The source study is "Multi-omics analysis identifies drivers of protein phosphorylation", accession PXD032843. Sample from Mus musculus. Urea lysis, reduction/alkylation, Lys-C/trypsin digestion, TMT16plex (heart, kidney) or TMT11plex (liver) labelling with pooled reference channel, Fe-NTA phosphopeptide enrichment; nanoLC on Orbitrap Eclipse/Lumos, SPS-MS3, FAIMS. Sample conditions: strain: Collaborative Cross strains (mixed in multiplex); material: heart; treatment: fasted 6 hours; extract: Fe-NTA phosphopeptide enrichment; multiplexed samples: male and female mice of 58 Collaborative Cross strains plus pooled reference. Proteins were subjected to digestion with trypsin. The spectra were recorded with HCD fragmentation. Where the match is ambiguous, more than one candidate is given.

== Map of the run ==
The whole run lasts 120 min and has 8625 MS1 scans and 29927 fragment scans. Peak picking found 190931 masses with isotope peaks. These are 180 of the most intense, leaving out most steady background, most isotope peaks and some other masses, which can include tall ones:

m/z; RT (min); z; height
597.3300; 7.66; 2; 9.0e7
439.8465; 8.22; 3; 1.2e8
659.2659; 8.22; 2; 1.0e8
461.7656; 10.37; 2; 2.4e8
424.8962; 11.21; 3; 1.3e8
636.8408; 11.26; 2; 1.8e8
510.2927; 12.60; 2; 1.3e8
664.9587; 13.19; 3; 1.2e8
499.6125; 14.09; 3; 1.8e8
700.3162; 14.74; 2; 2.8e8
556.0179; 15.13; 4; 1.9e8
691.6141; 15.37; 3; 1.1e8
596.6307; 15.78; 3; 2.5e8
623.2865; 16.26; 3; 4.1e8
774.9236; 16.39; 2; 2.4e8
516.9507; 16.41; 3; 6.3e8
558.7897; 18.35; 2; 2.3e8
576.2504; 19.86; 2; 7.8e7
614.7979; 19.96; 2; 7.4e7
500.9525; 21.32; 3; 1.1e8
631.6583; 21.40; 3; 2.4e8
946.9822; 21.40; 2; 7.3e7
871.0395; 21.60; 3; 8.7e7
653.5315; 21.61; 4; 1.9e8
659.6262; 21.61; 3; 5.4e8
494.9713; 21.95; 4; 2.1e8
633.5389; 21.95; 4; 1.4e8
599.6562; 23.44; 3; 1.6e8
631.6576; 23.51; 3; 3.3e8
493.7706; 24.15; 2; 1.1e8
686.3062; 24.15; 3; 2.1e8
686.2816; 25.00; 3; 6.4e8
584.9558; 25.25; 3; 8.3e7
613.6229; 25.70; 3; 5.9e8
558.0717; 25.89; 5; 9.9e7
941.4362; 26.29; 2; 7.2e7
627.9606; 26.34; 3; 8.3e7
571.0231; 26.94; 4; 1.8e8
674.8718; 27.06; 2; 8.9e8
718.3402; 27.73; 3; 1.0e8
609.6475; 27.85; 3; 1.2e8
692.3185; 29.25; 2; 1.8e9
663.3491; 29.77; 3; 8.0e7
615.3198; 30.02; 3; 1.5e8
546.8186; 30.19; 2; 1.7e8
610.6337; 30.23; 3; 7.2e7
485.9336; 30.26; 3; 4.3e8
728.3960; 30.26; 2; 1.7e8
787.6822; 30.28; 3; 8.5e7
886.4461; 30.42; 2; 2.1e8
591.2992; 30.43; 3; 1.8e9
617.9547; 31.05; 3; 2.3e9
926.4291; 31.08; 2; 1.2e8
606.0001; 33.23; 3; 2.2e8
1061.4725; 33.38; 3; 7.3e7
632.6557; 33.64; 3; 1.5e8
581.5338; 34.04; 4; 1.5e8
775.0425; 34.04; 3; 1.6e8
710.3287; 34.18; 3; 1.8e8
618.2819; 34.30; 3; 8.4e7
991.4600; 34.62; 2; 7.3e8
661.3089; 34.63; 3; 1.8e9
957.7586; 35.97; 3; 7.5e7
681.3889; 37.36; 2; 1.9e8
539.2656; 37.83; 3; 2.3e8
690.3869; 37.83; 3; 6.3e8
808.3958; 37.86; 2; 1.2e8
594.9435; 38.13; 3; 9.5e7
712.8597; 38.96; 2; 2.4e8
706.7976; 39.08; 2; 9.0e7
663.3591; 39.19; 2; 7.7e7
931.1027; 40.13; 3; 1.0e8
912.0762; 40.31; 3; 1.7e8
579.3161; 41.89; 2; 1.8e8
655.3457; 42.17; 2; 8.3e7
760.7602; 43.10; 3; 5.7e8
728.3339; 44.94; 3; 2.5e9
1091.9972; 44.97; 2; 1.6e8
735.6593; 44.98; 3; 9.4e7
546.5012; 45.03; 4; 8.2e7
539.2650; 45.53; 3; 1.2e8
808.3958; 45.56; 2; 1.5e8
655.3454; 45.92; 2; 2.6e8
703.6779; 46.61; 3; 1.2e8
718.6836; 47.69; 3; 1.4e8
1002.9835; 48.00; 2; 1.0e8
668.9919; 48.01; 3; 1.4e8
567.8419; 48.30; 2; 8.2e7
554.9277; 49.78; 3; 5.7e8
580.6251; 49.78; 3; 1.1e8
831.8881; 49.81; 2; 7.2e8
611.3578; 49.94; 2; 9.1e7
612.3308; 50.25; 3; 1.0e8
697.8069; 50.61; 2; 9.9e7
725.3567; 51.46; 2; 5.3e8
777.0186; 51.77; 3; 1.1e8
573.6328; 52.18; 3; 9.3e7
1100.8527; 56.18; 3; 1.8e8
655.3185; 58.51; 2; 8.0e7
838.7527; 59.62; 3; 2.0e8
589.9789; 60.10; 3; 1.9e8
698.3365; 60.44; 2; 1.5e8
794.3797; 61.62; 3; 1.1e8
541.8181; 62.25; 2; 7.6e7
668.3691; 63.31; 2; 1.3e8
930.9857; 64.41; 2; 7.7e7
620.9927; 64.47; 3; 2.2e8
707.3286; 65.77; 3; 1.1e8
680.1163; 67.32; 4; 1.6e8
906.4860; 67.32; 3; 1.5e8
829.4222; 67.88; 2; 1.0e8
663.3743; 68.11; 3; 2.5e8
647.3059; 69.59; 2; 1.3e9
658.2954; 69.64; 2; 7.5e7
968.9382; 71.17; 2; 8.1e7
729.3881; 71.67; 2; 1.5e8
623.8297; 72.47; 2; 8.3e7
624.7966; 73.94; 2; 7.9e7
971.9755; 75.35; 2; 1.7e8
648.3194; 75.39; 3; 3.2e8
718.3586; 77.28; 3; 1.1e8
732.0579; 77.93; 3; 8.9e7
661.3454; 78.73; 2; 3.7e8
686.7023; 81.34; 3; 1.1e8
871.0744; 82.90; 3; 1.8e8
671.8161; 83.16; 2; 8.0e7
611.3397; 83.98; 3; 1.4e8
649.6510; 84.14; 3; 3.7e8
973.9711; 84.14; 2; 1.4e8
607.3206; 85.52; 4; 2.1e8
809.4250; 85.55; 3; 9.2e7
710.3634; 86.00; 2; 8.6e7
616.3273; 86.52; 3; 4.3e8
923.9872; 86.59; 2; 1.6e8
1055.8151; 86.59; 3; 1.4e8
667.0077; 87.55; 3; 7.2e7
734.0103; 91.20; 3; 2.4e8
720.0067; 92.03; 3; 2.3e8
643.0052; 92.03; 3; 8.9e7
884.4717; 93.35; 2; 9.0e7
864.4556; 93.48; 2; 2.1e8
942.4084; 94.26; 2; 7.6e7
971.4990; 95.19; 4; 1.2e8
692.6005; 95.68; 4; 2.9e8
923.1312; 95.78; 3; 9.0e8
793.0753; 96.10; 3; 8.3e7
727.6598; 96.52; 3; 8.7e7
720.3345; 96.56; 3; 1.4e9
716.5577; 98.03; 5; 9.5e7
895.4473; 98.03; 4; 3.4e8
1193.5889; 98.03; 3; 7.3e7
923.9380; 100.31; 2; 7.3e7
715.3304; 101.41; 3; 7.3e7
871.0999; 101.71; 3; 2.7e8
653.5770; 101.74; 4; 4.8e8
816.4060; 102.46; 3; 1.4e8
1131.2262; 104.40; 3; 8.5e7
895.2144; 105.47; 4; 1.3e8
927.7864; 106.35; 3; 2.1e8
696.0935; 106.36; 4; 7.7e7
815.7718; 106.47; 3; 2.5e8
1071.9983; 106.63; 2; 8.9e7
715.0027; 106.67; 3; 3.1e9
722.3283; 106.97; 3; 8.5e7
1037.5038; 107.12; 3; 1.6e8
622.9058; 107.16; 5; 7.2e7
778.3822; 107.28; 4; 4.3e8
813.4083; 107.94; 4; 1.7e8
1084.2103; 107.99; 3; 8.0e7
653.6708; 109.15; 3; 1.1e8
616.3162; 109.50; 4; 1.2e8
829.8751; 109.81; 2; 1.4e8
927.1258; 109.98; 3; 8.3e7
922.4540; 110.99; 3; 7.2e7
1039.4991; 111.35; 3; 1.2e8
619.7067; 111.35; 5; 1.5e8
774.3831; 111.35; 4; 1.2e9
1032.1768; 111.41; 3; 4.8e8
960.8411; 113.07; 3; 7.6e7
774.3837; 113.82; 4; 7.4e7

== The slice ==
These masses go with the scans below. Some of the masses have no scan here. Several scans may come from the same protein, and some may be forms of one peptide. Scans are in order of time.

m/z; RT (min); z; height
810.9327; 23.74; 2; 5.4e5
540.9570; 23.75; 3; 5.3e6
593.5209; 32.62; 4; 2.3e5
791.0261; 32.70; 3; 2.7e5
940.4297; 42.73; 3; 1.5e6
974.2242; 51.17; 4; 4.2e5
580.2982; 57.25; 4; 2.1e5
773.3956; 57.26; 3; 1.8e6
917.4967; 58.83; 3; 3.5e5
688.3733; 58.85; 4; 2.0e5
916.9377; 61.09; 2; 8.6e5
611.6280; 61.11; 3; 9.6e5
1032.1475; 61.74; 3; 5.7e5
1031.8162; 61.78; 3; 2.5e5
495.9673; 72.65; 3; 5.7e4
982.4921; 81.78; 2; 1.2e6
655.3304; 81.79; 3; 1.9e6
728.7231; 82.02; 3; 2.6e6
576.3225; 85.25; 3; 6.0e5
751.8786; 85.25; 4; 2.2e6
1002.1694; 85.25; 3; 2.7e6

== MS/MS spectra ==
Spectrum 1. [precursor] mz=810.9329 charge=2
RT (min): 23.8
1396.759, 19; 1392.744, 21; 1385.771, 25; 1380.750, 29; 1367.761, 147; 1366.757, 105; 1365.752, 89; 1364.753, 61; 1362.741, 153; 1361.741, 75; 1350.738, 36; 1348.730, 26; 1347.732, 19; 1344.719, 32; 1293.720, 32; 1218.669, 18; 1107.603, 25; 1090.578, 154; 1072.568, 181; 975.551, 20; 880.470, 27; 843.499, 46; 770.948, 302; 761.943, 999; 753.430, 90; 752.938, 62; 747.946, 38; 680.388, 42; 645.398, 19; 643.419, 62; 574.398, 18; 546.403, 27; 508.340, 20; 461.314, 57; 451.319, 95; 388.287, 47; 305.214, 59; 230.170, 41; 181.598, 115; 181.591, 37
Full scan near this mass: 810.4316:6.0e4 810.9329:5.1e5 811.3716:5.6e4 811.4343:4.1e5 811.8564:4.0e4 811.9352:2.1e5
Ranked matches:
* [+304.2071]-RLS[+79.9663]AEGGDK[+304.2071]	confident, 99%
Ion assignments:
parent-H3PO4++: 761.943
b8-H3PO4+: 1072.568
y1+: 451.319
b3-H3PO4+: 643.419
tag ion: 305.214
b1+: 461.314
b5-H3PO4+: 843.499
y4+: 680.388
a2+: 546.403
y6+: 880.470
b2+: 574.398

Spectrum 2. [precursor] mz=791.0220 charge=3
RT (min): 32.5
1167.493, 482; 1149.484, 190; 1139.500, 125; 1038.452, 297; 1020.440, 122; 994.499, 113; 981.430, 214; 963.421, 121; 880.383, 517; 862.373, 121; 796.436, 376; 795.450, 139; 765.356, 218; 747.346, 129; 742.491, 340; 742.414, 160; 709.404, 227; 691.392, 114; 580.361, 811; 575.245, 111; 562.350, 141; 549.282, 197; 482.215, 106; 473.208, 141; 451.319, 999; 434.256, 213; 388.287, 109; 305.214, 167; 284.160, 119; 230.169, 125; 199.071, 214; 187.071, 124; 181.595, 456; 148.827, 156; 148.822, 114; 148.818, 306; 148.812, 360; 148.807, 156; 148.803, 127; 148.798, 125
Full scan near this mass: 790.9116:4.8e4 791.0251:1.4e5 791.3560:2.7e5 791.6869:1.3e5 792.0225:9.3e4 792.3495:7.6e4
Ranked matches:
* [+304.2071]-EDSEDTGELS[+79.9663]ESQEK[+304.2071]	fairly confident, 85%
Ion assignments:
y1+: 451.319
y2+: 580.361
b5+: 880.383
b8+: 1167.493
b7+: 1038.452
b4+: 765.356
b6+: 981.430
b1+: 434.256
b2+: 549.282
b8-H2O+: 1149.484
tag ion: 305.214
y2-H2O+: 562.350
y4+: 795.450
b4-H2O+: 747.346
a8+: 1139.500
int(GE): 187.071
b7-H2O+: 1020.440
b5-H2O+: 862.373
b6-H2O+: 963.421
y3-NH3+: 691.392

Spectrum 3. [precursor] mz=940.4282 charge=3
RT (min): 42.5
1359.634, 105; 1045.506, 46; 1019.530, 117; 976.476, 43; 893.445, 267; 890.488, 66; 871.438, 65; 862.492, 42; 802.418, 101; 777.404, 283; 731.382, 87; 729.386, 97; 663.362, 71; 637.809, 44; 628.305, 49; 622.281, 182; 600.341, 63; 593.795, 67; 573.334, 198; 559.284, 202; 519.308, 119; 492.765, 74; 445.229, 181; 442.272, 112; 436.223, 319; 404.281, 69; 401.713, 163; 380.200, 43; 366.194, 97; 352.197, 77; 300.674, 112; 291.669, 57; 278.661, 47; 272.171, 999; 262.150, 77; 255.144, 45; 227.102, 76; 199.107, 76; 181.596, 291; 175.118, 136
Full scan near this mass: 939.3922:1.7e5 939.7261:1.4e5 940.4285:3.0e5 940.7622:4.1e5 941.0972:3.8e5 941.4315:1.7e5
Ranked matches:
* [+304.2071]-HTGMASIDSSAPETTSDSS[+79.9663]PTLSR	leaning, 65%
* [+304.2071]-HTGMASIDSSAPETTSDS[+79.9663]SPTLSR	doubtful, 15%
The fragments leave the site open.
Ion assignments (top candidate):
b6-H2O++: 436.223
b8++: 559.284
y5+: 573.334
b6++: 445.229
b5++: 401.713
y1+: 175.118
b1+: 442.272
b3++: 300.674
y13-H3PO4+: 1359.634
b5+: 802.418
y7-H3PO4+: 729.386
b4++: 366.194
b4+: 731.382
y2+: 262.150
int(PE): 227.102
int(PT): 199.107
b7-H2O++: 492.765
b9-H2O++: 593.795
b6-H2O+: 871.438
b3+: 600.341
b3-H2O++: 291.669
y5-NH3++: 278.661

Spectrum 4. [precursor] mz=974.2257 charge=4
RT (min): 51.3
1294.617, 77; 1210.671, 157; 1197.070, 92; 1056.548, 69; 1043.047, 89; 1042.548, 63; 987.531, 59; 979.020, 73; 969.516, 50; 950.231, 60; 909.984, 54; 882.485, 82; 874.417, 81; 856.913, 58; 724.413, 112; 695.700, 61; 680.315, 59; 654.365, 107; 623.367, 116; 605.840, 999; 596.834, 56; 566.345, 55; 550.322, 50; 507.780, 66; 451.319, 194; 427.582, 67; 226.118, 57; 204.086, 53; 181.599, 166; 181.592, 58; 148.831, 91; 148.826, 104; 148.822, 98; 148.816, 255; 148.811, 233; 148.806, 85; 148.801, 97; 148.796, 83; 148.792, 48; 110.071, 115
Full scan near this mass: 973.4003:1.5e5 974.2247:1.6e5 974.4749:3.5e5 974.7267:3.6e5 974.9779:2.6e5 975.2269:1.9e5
Ranked matches:
* [+304.2071]-ERPPETLT[+79.9663]PPPPYGHQPQTGSGESSGTTGDK[+304.2071]	fairly confident, 85%
Ion assignments:
b8-H3PO4++: 605.840
y1+: 451.319
b8-H3PO4+: 1210.671
y3+: 623.367
imm(H): 110.071
y4+: 724.413
b9-H3PO4++: 654.365
b16-H3PO4++ M+1: 1043.047
y6+: 882.485
y8+: 1056.548
b6++: 507.780
b16-H3PO4++: 1042.548
int(PPYGHQ): 680.315
y15++: 856.913
int(QP): 226.118
y2+: 566.345
b14-H3PO4++: 909.984
y7+: 969.516

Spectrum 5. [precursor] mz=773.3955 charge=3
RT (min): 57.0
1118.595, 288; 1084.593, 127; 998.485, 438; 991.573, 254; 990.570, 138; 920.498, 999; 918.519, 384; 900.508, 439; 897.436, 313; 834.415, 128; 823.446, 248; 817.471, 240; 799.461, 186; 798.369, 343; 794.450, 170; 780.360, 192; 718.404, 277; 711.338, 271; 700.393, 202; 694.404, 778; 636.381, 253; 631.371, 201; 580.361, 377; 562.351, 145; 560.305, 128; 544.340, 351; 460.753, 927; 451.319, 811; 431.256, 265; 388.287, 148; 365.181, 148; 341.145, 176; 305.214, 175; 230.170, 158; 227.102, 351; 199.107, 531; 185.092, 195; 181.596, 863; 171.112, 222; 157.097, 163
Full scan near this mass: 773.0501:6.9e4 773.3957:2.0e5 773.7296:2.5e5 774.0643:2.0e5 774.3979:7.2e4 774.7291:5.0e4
Ranked matches:
* [+304.2071]-GS[+79.9663]LSSVTPSPTPENEK[+304.2071]	confident, 99%
Ion assignments:
y5+: 920.498
y5++: 460.753
y1+: 451.319
y3+: 694.404
int(TP): 199.107
b7-H2O+: 998.485
b7-H3PO4+: 918.519
y2+: 580.361
int(PE): 227.102
b3-H3PO4+: 544.340
b5-H2O+: 798.369
b6-H2O+: 897.436
y7+: 1118.595
b5-H3PO4+: 718.404
b4-H2O+: 711.338
b2-H3PO4+: 431.256
y4+: 823.446
b6-H3PO4+: 817.471
int(TP-CO): 171.112
b4-H3PO4+: 631.371
int(PS): 185.092
int(PEN): 341.145
tag ion: 305.214
int(PS-CO): 157.097
y2-H2O+: 562.351

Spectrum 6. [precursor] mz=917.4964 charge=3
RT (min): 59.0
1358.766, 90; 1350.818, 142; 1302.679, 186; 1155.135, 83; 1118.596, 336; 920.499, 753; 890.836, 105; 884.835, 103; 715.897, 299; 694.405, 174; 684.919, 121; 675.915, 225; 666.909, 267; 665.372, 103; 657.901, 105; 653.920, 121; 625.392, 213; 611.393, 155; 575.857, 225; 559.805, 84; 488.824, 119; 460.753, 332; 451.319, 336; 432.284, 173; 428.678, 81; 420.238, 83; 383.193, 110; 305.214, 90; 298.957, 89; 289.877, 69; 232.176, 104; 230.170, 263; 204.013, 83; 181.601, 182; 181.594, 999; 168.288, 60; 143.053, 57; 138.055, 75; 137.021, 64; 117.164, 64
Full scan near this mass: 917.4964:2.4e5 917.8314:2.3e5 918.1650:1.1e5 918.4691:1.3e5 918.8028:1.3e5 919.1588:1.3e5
Compared with scan 5, the neutral mass is about 432.30 Da heavier. Shared peaks include that scan's y1+, y3+, y5+, y5++ and y7+.
Ranked matches:
* [+304.2071]-K[+304.2071]GS[+79.9663]LSSVTPSPTPENEK[+304.2071]	fairly confident, 95%
Ion assignments:
y5+: 920.499
y7+: 1118.596
y1+: 451.319
y5++: 460.753
b8-H2O++: 715.897
b6-H3PO4++: 575.857
b8-H3PO4++: 675.915
b7-H3PO4++: 625.392
y9+: 1302.679
y3+: 694.405
b3-H3PO4++: 432.284
b8-H3PO4+: 1350.818
b4-H3PO4++: 488.824
int(TPSP): 383.193
parent-H3PO4+++: 884.835
b7-H2O++: 665.372
tag ion: 305.214
y7++: 559.805

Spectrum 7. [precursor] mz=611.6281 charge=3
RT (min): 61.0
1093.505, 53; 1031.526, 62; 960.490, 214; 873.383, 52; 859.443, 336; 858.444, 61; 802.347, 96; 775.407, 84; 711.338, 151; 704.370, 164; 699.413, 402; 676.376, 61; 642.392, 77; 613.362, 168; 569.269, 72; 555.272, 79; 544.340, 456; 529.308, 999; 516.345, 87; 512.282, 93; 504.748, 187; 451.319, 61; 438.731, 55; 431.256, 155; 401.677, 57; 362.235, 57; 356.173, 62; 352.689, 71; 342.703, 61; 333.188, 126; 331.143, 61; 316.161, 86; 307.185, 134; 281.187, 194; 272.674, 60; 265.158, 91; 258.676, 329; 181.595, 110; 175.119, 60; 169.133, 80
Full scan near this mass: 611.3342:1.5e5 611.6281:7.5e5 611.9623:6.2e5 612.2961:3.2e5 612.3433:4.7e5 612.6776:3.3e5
Ranked matches:
* [+304.2071]-GS[+79.9663]LC[+57.0215]ATC[+57.0215]GLPVTGR	confident, 99%
Ion assignments:
y5+: 529.308
b3-H3PO4+: 544.340
y7+: 699.413
y8+: 859.443
y9+: 960.490
b4-H3PO4+: 704.370
b2-H3PO4+: 431.256
y3+: 333.188
b4+: 802.347
y5-NH3+: 512.282
y5++: 265.158
y3-NH3+: 316.161
b5-H3PO4+: 775.407
y6+: 642.392
y10+: 1031.526
int(C[+57.0215]GL): 331.143
y1+: 175.119
b1+: 362.235
b8-H3PO4+: 1093.505
b5+: 873.383

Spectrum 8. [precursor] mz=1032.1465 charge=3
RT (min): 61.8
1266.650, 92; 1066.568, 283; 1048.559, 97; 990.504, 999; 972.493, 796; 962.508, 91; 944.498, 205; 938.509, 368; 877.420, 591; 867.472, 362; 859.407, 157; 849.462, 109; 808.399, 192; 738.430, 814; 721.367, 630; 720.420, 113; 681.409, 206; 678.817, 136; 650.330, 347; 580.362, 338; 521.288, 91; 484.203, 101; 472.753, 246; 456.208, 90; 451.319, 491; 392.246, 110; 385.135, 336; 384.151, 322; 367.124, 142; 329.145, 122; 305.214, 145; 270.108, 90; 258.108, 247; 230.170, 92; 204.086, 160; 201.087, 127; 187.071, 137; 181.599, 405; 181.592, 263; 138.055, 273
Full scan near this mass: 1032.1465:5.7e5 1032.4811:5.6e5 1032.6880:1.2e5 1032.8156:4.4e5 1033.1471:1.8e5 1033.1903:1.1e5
Ranked matches:
* [+304.2071]-SEEASS[+79.9663]LPN[+0.9840]GDVAGEAEGAAEGTEK[+304.2071]	leaning, 70%
* [+304.2071]-SEEASS[+79.9663]LPNGDVAGEAEGAAEGTEK[+304.2071] via the M+1 peak	doubtful, 15%
The extra dalton could be deamidation or an isotope peak.
Ion assignments (top candidate):
b7-H3PO4+: 990.504
y4+: 738.430
b4+: 721.367
b6-H3PO4+: 877.420
y1+: 451.319
y6+: 938.509
y5+: 867.472
b3+: 650.330
y2+: 580.362
int(PN[+0.9840]GD): 385.135
y8+: 1066.568
int(AGE): 258.108
y3+: 681.409
b5+: 808.399
tag ion: 305.214
int(GE): 187.071
int(EA): 201.087
int(AGEA): 329.145
y4-H2O+: 720.420
b1+: 392.246
y5-H2O+: 849.462
int(PN[+0.9840]GDV): 484.203
y8-H2O+: 1048.559
y10+: 1266.650
b2+: 521.288
int(PN[+0.9840]G): 270.108

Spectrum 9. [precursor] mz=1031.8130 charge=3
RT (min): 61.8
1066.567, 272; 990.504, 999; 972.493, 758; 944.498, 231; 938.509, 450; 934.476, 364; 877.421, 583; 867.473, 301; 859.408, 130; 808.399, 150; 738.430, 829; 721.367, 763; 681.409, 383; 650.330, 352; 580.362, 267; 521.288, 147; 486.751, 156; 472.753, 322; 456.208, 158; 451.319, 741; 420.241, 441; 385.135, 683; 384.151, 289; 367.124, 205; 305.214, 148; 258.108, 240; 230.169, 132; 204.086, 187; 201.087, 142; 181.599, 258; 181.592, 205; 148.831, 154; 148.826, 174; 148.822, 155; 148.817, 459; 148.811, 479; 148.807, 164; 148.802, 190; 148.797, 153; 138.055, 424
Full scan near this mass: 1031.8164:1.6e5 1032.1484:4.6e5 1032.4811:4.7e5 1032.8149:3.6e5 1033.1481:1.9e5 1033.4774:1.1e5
Ranked matches:
* [+304.2071]-SEEASS[+79.9663]LPNGDVAGEAEGAAEGTEK[+304.2071]	fairly confident, 95%
Ion assignments:
b7-H3PO4+: 990.504
y4+: 738.430
b4+: 721.367
y1+: 451.319
b6-H3PO4+: 877.421
y6+: 938.509
y3+: 681.409
b3+: 650.330
y5+: 867.473
int(PNGD): 384.151
y8+: 1066.567
y2+: 580.362
int(AGE): 258.108
b5+: 808.399
tag ion: 305.214
b2+: 521.288
int(EA): 201.087

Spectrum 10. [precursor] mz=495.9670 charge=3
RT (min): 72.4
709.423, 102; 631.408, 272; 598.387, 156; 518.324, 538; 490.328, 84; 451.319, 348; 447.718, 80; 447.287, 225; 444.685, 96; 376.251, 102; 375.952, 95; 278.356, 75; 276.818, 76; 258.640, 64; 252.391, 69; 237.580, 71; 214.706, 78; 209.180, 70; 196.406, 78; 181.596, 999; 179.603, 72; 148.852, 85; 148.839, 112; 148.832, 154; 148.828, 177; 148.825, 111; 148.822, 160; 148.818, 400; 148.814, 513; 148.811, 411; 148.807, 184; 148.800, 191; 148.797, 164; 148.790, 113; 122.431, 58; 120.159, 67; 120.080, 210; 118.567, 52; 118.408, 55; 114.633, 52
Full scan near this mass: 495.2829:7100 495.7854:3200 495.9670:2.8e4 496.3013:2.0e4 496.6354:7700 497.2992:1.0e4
Ranked matches:
* [+304.2071]-AAALEQFK[+304.2071]	fairly confident, 90%
Ion assignments:
b3+: 518.324
y1+: 451.319
b4+: 631.408
b2+: 447.287
imm(F): 120.080
y2+: 598.387
b1+: 376.251
y3-NH3+: 709.423
a3+: 490.328

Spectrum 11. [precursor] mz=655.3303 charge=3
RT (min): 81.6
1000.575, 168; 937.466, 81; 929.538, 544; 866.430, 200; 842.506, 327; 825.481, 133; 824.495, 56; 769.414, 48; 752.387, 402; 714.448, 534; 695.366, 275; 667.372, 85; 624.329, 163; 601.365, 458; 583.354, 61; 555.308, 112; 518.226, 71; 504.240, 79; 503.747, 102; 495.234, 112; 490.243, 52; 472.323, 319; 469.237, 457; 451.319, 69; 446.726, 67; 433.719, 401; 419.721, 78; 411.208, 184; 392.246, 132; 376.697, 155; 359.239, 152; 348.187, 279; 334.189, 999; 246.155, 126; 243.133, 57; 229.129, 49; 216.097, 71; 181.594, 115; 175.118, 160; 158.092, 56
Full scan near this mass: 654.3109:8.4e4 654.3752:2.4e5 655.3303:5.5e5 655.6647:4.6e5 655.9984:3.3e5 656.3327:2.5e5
Ranked matches:
* [+304.2071]-SYS[+79.9663]AGNASQLELLAR	confident, 99%
Ion assignments:
y8+: 929.538
y6+: 714.448
y5+: 601.365
b5-H3PO4+: 752.387
y7+: 842.506
y4+: 472.323
b4-H3PO4+: 695.366
b6-H3PO4+: 866.430
y9+: 1000.575
b3-H3PO4+: 624.329
y1+: 175.118
y3+: 359.239
y7-NH3+: 825.481
b1+: 392.246
y2+: 246.155
b2+: 555.308
b7-H3PO4+: 937.466
int(SQ): 216.097
y5-H2O+: 583.354
int(LE): 243.133
y1-NH3+: 158.092
y7-H2O+: 824.495
y2-NH3+: 229.129

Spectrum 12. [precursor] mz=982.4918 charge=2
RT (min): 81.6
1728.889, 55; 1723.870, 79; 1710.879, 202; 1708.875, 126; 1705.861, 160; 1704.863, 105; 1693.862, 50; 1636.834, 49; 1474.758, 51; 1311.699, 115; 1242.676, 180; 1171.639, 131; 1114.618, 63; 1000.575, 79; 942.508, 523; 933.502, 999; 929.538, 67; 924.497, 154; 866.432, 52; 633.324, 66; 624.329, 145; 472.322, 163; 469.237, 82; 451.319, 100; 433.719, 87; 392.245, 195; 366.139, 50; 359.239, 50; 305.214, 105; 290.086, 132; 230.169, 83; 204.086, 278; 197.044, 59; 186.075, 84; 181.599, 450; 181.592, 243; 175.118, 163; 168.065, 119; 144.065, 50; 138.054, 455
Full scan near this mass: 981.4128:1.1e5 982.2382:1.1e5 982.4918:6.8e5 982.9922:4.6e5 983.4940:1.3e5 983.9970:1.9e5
The same neutral mass as scan 11, at another charge and at about the same time. Shared peaks include scan 11's b1+, y1+, y3+, y4+, y8+ and y9+.
Ranked matches:
* [+304.2071]-SYS[+79.9663]AGNASQLELLAR	confident, 99%
Ion assignments:
parent-H3PO4++: 933.502
b1+: 392.245
y12+: 1242.676
y1+: 175.118
y4+: 472.322
b3-H3PO4+: 624.329
y11+: 1171.639
y13-H3PO4+: 1311.699
tag ion: 305.214
y9+: 1000.575
y8+: 929.538
y10+: 1114.618
b6-H3PO4+: 866.432
y14-H3PO4+: 1474.758
y3+: 359.239

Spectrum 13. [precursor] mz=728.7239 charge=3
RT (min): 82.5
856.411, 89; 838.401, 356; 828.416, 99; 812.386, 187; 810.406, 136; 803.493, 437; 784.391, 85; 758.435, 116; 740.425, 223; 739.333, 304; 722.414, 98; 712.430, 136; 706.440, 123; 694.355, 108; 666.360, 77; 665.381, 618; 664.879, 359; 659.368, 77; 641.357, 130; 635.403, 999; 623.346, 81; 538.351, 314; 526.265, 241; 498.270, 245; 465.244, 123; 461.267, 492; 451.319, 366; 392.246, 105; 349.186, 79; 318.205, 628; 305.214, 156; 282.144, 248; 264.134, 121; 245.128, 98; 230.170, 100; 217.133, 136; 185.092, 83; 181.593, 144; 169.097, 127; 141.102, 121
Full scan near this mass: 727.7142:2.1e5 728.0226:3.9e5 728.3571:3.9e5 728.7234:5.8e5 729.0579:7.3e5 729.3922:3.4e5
Ranked matches:
* [+304.2071]-SS[+79.9663]PTVPPSPFPAPSK[+304.2071]	confident, 99%
Ion assignments:
y3+: 635.403
y3++: 318.205
b2-H3PO4+: 461.267
y5+: 803.493
y1+: 451.319
y10++: 664.879
b5-H2O+: 838.401
y2+: 538.351
b4-H2O+: 739.333
int(PPS): 282.144
int(PPSPF): 526.265
tag ion: 305.214
int(PF-CO): 217.133
int(PA): 169.097
y4+: 706.440
int(PA-CO): 141.102
int(PPS-H2O): 264.134
b5-H3PO4+: 758.435
b1+: 392.246
a5+: 828.416
int(PF): 245.128
b5+: 856.411
int(PS): 185.092
b4-H3PO4+: 659.368

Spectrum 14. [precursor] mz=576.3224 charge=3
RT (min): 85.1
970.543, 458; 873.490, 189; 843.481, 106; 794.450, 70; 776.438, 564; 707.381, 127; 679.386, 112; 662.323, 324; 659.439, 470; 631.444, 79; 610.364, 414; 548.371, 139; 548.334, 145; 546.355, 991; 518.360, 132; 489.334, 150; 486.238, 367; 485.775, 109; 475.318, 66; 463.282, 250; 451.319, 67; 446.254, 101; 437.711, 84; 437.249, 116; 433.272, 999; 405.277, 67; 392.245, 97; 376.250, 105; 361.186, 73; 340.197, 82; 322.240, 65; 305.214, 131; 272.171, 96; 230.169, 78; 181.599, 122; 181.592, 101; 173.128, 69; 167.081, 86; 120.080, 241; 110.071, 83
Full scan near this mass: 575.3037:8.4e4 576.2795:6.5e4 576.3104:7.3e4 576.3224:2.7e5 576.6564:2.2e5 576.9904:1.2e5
Ranked matches:
* [+304.2071]-QLLPPPS[+79.9663]PQLPR	confident, 99%
Ion assignments:
b1+: 433.272
b2+: 546.355
y7-H3PO4+: 776.438
b3+: 659.439
y9-H3PO4+: 970.543
y5+: 610.364
y8++: 486.238
y8-H3PO4+: 873.490
a2+: 518.360
tag ion: 305.214
y8-H3PO4++: 437.249
y6-H3PO4+: 679.386
y9-H3PO4++: 485.775
y2+: 272.171
y7++: 437.711
y6-H3PO4++: 340.197
a3+: 631.444
a1+: 405.277

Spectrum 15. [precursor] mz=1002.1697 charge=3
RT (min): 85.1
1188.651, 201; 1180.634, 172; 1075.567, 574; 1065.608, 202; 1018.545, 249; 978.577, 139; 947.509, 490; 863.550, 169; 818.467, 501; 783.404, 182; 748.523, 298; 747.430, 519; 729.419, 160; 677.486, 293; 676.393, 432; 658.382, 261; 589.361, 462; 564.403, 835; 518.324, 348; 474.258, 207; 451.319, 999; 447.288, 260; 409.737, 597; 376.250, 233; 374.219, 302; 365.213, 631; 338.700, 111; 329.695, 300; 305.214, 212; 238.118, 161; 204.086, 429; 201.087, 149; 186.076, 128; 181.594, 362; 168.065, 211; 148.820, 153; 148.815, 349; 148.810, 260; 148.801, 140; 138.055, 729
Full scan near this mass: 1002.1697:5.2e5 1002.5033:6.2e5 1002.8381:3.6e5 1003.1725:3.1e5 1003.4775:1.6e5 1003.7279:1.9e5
Ranked matches:
* [+304.2071]-AAAASAAEAGIAT[+79.9663]PGTEDSDDALLK[+304.2071]	fairly confident, 85%
* [+304.2071]-AAAASAAEAGIATPGT[+79.9663]EDSDDALLK[+304.2071]	doubtful, 15%
The fragments leave the site open.
Ion assignments (top candidate):
y1+: 451.319
y2+: 564.403
b10+: 1075.567
b6+: 747.430
b7+: 818.467
b8+: 947.509
b4+: 589.361
b5+: 676.393
b3+: 518.324
y4+: 748.523
y3+: 677.486
b5-H2O+: 658.382
b2+: 447.288
b9+: 1018.545
b1+: 376.250
tag ion: 305.214
y7+: 1065.608
b11+: 1188.651
y8+: 1180.634
y5+: 863.550
b6-H2O+: 729.419
int(AE): 201.087
y6+: 978.577

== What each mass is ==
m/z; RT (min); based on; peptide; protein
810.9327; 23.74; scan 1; [+304.2071]-RLS[+79.9663]AEGGDK[+304.2071]; Zswim8
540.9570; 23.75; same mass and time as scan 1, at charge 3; [+304.2071]-RLS[+79.9663]AEGGDK[+304.2071]; Zswim8
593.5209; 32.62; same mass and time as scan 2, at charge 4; [+304.2071]-EDSEDTGELS[+79.9663]ESQEK[+304.2071]; Sh3bgr
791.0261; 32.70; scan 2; [+304.2071]-EDSEDTGELS[+79.9663]ESQEK[+304.2071]; Sh3bgr
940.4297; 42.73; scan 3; [+304.2071]-HTGMASIDSSAPETTSDSS[+79.9663]PTLSR (uncertain); Zswim8, if the peptide is right
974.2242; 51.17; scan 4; [+304.2071]-ERPPETLT[+79.9663]PPPPYGHQPQTGSGESSGTTGDK[+304.2071]; Tgfb1i1
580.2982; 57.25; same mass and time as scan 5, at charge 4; [+304.2071]-GS[+79.9663]LSSVTPSPTPENEK[+304.2071]; Apbb2
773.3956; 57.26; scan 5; [+304.2071]-GS[+79.9663]LSSVTPSPTPENEK[+304.2071]; Apbb2
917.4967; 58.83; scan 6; [+304.2071]-K[+304.2071]GS[+79.9663]LSSVTPSPTPENEK[+304.2071]; Apbb2
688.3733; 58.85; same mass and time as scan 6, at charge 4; [+304.2071]-K[+304.2071]GS[+79.9663]LSSVTPSPTPENEK[+304.2071]; Apbb2
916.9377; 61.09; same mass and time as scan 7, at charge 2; [+304.2071]-GS[+79.9663]LC[+57.0215]ATC[+57.0215]GLPVTGR; Tgfb1i1
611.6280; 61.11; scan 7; [+304.2071]-GS[+79.9663]LC[+57.0215]ATC[+57.0215]GLPVTGR; Tgfb1i1
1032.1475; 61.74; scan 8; [+304.2071]-SEEASS[+79.9663]LPN[+0.9840]GDVAGEAEGAAEGTEK[+304.2071] (uncertain); Sh3bgr
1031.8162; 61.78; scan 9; [+304.2071]-SEEASS[+79.9663]LPNGDVAGEAEGAAEGTEK[+304.2071]; Sh3bgr
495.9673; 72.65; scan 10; [+304.2071]-AAALEQFK[+304.2071]; Nnt
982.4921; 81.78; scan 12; [+304.2071]-SYS[+79.9663]AGNASQLELLAR; Kank1
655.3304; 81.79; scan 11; [+304.2071]-SYS[+79.9663]AGNASQLELLAR; Kank1
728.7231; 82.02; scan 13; [+304.2071]-SS[+79.9663]PTVPPSPFPAPSK[+304.2071]; Tgfb1i1
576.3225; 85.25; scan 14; [+304.2071]-QLLPPPS[+79.9663]PQLPR; Kank1
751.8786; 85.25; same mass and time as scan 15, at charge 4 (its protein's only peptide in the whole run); [+304.2071]-AAAASAAEAGIAT[+79.9663]PGTEDSDDALLK[+304.2071] (site uncertain); Psmd4 (rests on one peptide)
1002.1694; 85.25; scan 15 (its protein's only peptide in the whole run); [+304.2071]-AAAASAAEAGIAT[+79.9663]PGTEDSDDALLK[+304.2071] (site uncertain); Psmd4 (rests on one peptide)

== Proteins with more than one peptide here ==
- Scans 2, 8 and 9: 2 peptides of SH3 domain-binding glutamic acid-rich protein (Sh3bgr, Q9WUZ7). These scans cover residues 108-132 and 144-158 of its 214 residues.
- Scans 4, 7 and 13: 3 peptides of Transforming growth factor beta-1-induced transcript 1 protein (Tgfb1i1, Q62219). These scans cover residues 26-56, 134-148 and 402-415 of its 461 residues.
- Scans 5 and 6: 2 peptides of Amyloid beta precursor protein binding family B member 2 (Apbb2, Q9DBR4). These scans cover residues 332-348 of its 760 residues.
- Scans 11, 12 and 14: 2 peptides of KN motif and ankyrin repeat domains 1 (Kank1, E9Q238). These scans cover residues 138-149 and 323-337 of its 1360 residues.